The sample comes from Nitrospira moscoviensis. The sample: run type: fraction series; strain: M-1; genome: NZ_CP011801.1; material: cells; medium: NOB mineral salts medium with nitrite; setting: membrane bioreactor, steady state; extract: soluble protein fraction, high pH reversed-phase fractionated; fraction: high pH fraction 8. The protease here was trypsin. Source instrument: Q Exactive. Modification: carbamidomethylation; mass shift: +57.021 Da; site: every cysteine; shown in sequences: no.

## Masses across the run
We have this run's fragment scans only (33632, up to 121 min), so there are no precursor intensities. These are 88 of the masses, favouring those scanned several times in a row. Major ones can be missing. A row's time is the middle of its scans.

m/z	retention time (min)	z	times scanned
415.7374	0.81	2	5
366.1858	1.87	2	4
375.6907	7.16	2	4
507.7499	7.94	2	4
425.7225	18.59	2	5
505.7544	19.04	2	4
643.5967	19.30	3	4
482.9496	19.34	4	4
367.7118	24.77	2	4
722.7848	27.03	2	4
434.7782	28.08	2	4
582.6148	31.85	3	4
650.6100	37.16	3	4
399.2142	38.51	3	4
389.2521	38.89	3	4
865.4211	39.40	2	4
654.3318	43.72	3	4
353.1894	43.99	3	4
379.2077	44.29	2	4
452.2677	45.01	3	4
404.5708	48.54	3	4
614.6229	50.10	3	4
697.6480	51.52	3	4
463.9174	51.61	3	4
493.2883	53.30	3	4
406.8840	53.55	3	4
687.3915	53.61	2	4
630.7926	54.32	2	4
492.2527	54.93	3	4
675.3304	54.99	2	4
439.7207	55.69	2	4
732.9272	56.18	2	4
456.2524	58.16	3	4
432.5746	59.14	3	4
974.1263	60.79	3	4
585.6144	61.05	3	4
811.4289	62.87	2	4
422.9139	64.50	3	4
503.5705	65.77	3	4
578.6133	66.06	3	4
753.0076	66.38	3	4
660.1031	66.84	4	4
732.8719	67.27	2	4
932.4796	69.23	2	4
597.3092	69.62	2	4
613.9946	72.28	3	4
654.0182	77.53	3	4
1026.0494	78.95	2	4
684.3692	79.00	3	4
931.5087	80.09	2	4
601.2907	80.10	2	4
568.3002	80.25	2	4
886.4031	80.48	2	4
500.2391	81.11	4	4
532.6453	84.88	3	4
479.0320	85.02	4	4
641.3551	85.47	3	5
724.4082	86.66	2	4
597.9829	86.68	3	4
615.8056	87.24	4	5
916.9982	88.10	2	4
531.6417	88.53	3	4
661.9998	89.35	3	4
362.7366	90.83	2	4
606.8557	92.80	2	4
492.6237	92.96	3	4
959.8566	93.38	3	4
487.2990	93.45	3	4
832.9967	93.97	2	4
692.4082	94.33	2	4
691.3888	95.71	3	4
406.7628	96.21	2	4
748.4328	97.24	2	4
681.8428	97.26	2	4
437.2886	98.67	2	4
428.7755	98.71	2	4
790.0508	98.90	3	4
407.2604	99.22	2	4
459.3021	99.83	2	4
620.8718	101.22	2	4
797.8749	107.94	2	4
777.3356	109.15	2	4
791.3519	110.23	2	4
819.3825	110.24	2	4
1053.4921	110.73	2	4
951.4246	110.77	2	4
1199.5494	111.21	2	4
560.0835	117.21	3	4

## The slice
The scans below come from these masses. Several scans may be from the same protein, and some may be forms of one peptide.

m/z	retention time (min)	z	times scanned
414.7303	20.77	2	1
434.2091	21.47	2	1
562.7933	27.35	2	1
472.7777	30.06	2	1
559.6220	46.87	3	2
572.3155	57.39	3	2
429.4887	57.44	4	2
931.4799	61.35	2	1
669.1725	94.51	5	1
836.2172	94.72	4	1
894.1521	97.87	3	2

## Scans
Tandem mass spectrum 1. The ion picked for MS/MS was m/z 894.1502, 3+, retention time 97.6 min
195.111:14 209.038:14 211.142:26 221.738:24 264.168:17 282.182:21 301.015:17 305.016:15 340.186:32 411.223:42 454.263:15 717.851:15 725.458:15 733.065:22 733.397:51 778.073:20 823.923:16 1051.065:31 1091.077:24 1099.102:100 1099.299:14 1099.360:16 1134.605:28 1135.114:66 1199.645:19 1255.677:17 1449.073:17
Peaks accounted for: 1099.10 = y23(2+); 1134.61 = y24(2+) +A; 1255.68 = y26(2+) +LE; 282.18 = b3 +APL; 411.22 = b4 +E; 264.17 = b3-H2O; 340.19 = int. PLE; 454.26 = int. PASVV; 1135.11 = y24(2+)+i
Possible sequences:
1) APLEAPPASVVIVGGGAAGFAAAEMLRR selected as M+2, toss-up, 60%
Protein: Ferredoxin--NAD(+) reductase (NITMOv2_1384, A0A0K2GA10), if the peptide is right

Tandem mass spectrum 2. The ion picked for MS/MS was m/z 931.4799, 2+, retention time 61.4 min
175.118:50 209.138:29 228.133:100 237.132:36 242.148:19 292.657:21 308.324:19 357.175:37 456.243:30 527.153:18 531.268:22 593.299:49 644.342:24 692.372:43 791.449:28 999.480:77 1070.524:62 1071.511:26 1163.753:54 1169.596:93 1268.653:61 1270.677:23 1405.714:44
Peaks accounted for: 175.12 = y1 +R; 531.27 = y4 +PMQ; 644.34 = y5 +I; 999.48 = y8 +PEE; 1070.52 = y9 +A; 1169.60 = y10 +V; 1268.65 = y11 +V; 1405.71 = y12 +H; 228.13 = b2 +NL; 357.18 = b3 +E; 456.24 = b4 +V; 593.30 = b5 +H; 692.37 = b6 +V; 791.45 = b7 +V; 209.14 = int. VH-CO; 237.13 = int. VH
Possible sequences:
1) NLEVHVVAPEEIPMQR selected as M+1, near certain, 99%
Protein: Ferredoxin--NAD(+) reductase (NITMOv2_1384, A0A0K2GA10)

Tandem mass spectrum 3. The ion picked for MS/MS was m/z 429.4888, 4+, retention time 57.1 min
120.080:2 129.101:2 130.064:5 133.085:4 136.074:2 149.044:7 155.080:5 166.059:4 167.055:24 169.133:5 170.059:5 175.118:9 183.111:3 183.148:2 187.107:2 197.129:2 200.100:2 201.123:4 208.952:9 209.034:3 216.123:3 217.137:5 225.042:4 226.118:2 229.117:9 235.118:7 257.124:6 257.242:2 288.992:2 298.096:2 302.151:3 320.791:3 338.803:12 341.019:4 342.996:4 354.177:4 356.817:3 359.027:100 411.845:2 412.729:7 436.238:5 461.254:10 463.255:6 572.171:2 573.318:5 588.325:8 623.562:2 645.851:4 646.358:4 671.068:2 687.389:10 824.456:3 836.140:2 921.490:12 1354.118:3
Peaks accounted for: 175.12 = y1 +R; 588.33 = y4 +HYL; 687.39 = y5 +V; 824.46 = y6 +H; 412.73 = y6(2+); 921.49 = y7 +P; 461.25 = y7(2+); 645.85 = y11(2+); 463.26 = y12(3+) +P; 229.12 = b2 +LD; 573.32 = y9-NH3(2+); 201.12 = a2; 226.12 = int. PGA; 257.12 = int. GAQ; 354.18 = int. PGAQ; 136.07 = immonium Y; 646.36 = y11(2+)+i
Possible sequences:
1) LDVPGAQLPHVHYLR, near certain, 99%
Protein: Ferredoxin--NAD(+) reductase (NITMOv2_1384, A0A0K2GA10)

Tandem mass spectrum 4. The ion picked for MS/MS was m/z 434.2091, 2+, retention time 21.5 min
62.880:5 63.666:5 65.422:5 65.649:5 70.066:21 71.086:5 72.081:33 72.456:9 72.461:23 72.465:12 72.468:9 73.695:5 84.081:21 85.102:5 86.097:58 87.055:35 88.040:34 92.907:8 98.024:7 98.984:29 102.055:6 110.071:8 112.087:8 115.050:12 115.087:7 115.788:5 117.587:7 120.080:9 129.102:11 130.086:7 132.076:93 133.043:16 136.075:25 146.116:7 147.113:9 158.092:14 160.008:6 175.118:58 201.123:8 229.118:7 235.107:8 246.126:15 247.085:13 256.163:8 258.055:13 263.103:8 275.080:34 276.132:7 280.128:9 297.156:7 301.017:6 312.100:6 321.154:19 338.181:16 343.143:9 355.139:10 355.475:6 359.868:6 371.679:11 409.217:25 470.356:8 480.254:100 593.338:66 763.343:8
Peaks accounted for: 175.12 = y1 +R; 338.18 = y2 +Y; 409.22 = y3 +A; 480.25 = y4 +A; 593.34 = y5 +L; 275.08 = b2 +NC; 158.09 = y1-NH3; 321.15 = y2-NH3; 258.06 = b2-NH3; 87.06 = a1; 247.09 = a2; 235.11 = int. AY; 256.16 = int. LAA; 86.10 = immonium L/I; 112.09 = immonium R-NH3; 133.04 = immonium C(cam); 136.08 = immonium Y
Possible sequences:
1) NCLAAYR, near certain, 99%
Protein: Ferredoxin--NAD(+) reductase (NITMOv2_1384, A0A0K2GA10)

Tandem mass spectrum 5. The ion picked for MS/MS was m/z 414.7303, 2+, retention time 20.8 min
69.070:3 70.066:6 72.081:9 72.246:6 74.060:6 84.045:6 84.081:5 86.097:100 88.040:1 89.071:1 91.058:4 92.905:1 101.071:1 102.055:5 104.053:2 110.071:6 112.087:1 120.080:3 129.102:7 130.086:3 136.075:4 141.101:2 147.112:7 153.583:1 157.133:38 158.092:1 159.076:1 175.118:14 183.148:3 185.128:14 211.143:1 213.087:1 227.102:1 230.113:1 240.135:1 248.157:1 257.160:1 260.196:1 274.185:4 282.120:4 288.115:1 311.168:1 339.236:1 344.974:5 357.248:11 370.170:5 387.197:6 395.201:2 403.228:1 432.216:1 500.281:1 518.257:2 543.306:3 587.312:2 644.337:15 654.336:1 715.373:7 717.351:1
Peaks accounted for: 175.12 = y1 +R; 387.20 = y3 +PD; 500.28 = y4 +I; 587.31 = y5 +S; 644.34 = y6 +G; 715.37 = y7 +A; 185.13 = b2 +IA; 158.09 = y1-NH3; 370.17 = y3-NH3; 311.17 = b4-H2O; 157.13 = a2; 183.15 = int. IP-CO; 211.14 = int. IP; 213.09 = int. PD; 70.07 = immonium P; 86.10 = immonium L/I; 88.04 = immonium D; 112.09 = immonium R-NH3
Possible sequences:
1) IAGSIPDR, near certain, 99%
Protein: Ferredoxin--NAD(+) reductase (NITMOv2_1384, A0A0K2GA10)

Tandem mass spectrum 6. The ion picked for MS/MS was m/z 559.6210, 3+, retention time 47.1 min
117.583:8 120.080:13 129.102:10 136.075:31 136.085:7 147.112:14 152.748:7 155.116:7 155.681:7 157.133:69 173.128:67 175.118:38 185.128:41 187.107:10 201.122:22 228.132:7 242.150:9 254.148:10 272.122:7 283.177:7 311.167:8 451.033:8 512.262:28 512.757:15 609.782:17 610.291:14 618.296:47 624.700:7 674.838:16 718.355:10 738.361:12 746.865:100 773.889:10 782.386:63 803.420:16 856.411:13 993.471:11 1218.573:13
Peaks accounted for: 175.12 = y1 +R; 512.26 = y8(2+); 618.30 = y10(2+) +PD; 674.84 = y11(2+) +I; 718.36 = y12(2+) +S; 746.87 = y13(2+) +G; 782.39 = y14(2+) +A; 185.13 = b2 +IA; 242.15 = b3 +G; 1218.57 = y10-NH3; 609.78 = y10-NH3(2+); 738.36 = y13-NH3(2+); 311.17 = b4-H2O; 157.13 = a2; 173.13 = int. SI-CO; 201.12 = int. SI; 136.08 = immonium Y
Possible sequences:
1) IAGSIPDRNCLAAYR, near certain, 99%
Protein: Ferredoxin--NAD(+) reductase (NITMOv2_1384, A0A0K2GA10)

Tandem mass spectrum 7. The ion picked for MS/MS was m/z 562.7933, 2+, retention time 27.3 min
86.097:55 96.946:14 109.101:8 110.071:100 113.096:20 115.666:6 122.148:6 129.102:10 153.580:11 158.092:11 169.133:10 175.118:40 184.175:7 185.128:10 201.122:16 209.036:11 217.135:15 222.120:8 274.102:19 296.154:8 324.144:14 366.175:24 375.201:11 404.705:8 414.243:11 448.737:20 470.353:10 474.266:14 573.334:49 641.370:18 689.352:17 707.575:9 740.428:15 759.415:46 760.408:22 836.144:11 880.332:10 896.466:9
Peaks accounted for: 175.12 = y1 +R; 375.20 = y3 +AE; 474.27 = y4 +V; 573.33 = y5 +V; 759.42 = y6 +W; 896.47 = y7 +H; 448.74 = y7(2+); 366.18 = b3 +VEH; 158.09 = y1-NH3; 201.12 = a2; 324.14 = int. HW; 110.07 = immonium H
Possible sequences:
1) VEHWVVAER, near certain, 99%
Protein: Ferredoxin--NAD(+) reductase (NITMOv2_1384, A0A0K2GA10)

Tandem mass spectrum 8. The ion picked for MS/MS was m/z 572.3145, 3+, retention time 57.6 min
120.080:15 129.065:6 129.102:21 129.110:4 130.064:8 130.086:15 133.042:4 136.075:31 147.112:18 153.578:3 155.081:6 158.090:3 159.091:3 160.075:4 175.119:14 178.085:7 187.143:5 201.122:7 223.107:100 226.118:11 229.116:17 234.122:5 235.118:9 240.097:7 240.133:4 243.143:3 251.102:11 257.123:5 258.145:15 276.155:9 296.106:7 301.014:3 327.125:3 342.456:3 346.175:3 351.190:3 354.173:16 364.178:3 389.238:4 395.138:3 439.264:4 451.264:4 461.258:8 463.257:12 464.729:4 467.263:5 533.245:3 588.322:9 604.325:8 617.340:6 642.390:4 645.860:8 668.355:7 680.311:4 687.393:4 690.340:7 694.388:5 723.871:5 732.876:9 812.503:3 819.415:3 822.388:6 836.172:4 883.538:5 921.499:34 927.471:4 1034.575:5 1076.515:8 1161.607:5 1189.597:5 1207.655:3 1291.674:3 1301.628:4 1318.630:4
Same neutral mass as scan 3, at another charge and at about the same time. Shared peaks include that scan's b2, y1, y4, y5, y7, y7(2+), y11(2+) and y12(3+).
Peaks accounted for: 175.12 = y1 +R; 451.26 = y3 +YL; 588.32 = y4 +H; 687.39 = y5 +V; 921.50 = y7 +PH; 461.26 = y7(2+); 1034.58 = y8 +L; 617.34 = y10(2+) +AQ; 645.86 = y11(2+) +G; 694.39 = y12(2+) +P; 463.26 = y12(3+); 229.12 = b2 +LD; 158.09 = y1-NH3; 201.12 = a2; 226.12 = int. PGA; 257.12 = int. GAQ; 354.17 = int. PGAQ; 136.08 = immonium Y
Possible sequences:
1) LDVPGAQLPHVHYLR, near certain, 99%
Protein: Ferredoxin--NAD(+) reductase (NITMOv2_1384, A0A0K2GA10)

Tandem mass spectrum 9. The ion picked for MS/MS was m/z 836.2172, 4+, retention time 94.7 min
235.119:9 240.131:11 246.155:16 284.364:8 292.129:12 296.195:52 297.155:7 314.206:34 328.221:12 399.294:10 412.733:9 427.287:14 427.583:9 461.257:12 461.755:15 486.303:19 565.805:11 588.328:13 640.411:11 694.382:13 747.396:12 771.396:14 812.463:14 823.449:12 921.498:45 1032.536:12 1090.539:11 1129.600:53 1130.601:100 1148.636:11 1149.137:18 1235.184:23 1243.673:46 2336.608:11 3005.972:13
Peaks accounted for: 588.33 = y4; 412.73 = y6(2+) +HV; 921.50 = y7 +P; 461.26 = y7(2+); 694.38 = y12(2+); 1148.64 = y21(2+); 823.45 = y23(3+) +AT; 461.76 = y7(2+)+i; 1149.14 = y21(2+)+i
Possible sequences:
1) LEYGALLLATGASPIRLDVPGAQLPHVHYLR selected as M+1, toss-up, 60%
Protein: Ferredoxin--NAD(+) reductase (NITMOv2_1384, A0A0K2GA10), if the peptide is right

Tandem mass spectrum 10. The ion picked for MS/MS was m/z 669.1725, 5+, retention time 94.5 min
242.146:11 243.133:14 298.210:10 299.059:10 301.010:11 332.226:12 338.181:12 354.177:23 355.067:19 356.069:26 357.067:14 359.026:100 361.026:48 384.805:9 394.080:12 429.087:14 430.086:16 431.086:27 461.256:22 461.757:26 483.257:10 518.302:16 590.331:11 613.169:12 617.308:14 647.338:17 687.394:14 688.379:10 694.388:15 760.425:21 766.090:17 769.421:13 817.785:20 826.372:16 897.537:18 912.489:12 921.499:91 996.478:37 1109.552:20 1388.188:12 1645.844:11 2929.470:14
Peaks accounted for: 687.39 = y5; 921.50 = y7 +PH; 461.26 = y7(2+); 694.39 = y12(2+); 766.09 = y21(3+); 243.13 = b2 +LE; 647.34 = b6; 760.43 = b7 +L; 298.21 = int. ALL; 354.18 = int. PGAQ; 461.76 = y7(2+)+i
Possible sequences:
1) LEYGALLLATGASPIRLDVPGAQLPHVHYLR selected as M+1, toss-up, 60%
Protein: Ferredoxin--NAD(+) reductase (NITMOv2_1384, A0A0K2GA10), if the peptide is right

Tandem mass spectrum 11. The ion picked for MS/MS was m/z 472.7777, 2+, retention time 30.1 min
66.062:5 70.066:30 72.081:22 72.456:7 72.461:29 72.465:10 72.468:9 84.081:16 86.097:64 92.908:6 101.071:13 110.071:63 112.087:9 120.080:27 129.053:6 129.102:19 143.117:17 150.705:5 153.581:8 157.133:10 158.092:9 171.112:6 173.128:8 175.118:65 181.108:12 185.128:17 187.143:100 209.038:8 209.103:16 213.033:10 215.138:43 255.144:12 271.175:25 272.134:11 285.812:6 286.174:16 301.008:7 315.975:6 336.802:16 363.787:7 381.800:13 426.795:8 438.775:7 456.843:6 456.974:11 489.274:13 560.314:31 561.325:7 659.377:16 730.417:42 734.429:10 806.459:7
Peaks accounted for: 175.12 = y1 +R; 489.27 = y4 +SIN; 560.31 = y5 +A; 659.38 = y6 +V; 730.42 = y7 +A; 215.14 = b2 +TL; 286.17 = b3 +A; 158.09 = y1-NH3; 272.13 = y2-NH3; 187.14 = a2; 143.12 = int. AV-CO; 157.13 = int. LA-CO; 171.11 = int. AV; 185.13 = int. LA; 72.08 = immonium V; 86.10 = immonium L/I; 112.09 = immonium R-NH3
Possible sequences:
1) TLAVASINR, near certain, 99%
Protein: Ferredoxin--NAD(+) reductase (NITMOv2_1384, A0A0K2GA10)

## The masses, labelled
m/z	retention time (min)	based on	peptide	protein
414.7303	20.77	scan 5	IAGSIPDR	Ferredoxin--NAD(+) reductase (A0A0K2GA10)
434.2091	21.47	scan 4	NCLAAYR	Ferredoxin--NAD(+) reductase (A0A0K2GA10)
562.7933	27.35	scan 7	VEHWVVAER	Ferredoxin--NAD(+) reductase (A0A0K2GA10)
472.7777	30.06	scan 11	TLAVASINR	Ferredoxin--NAD(+) reductase (A0A0K2GA10)
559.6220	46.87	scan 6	IAGSIPDRNCLAAYR	Ferredoxin--NAD(+) reductase (A0A0K2GA10)
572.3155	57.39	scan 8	LDVPGAQLPHVHYLR	Ferredoxin--NAD(+) reductase (A0A0K2GA10)
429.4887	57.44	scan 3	LDVPGAQLPHVHYLR	Ferredoxin--NAD(+) reductase (A0A0K2GA10)
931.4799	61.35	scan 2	NLEVHVVAPEEIPMQR selected as M+1	Ferredoxin--NAD(+) reductase (A0A0K2GA10)
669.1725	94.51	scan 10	LEYGALLLATGASPIRLDVPGAQLPHVHYLR selected as M+1 (uncertain)	Ferredoxin--NAD(+) reductase (A0A0K2GA10), if the peptide is right
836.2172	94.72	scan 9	LEYGALLLATGASPIRLDVPGAQLPHVHYLR selected as M+1 (uncertain)	Ferredoxin--NAD(+) reductase (A0A0K2GA10), if the peptide is right
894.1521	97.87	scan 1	APLEAPPASVVIVGGGAAGFAAAEMLRR selected as M+2 (uncertain)	Ferredoxin--NAD(+) reductase (A0A0K2GA10), if the peptide is right

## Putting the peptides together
- Scans 2, 3, 4, 5, 6, 7, 8 and 11: 7 peptides of Ferredoxin--NAD(+) reductase (NITMOv2_1384, A0A0K2GA10). These scans cover residues 241-255, 293-308, 413-421, 466-480 and 485-493 of its 519 residues. Scans 1, 9 and 10 may belong here too.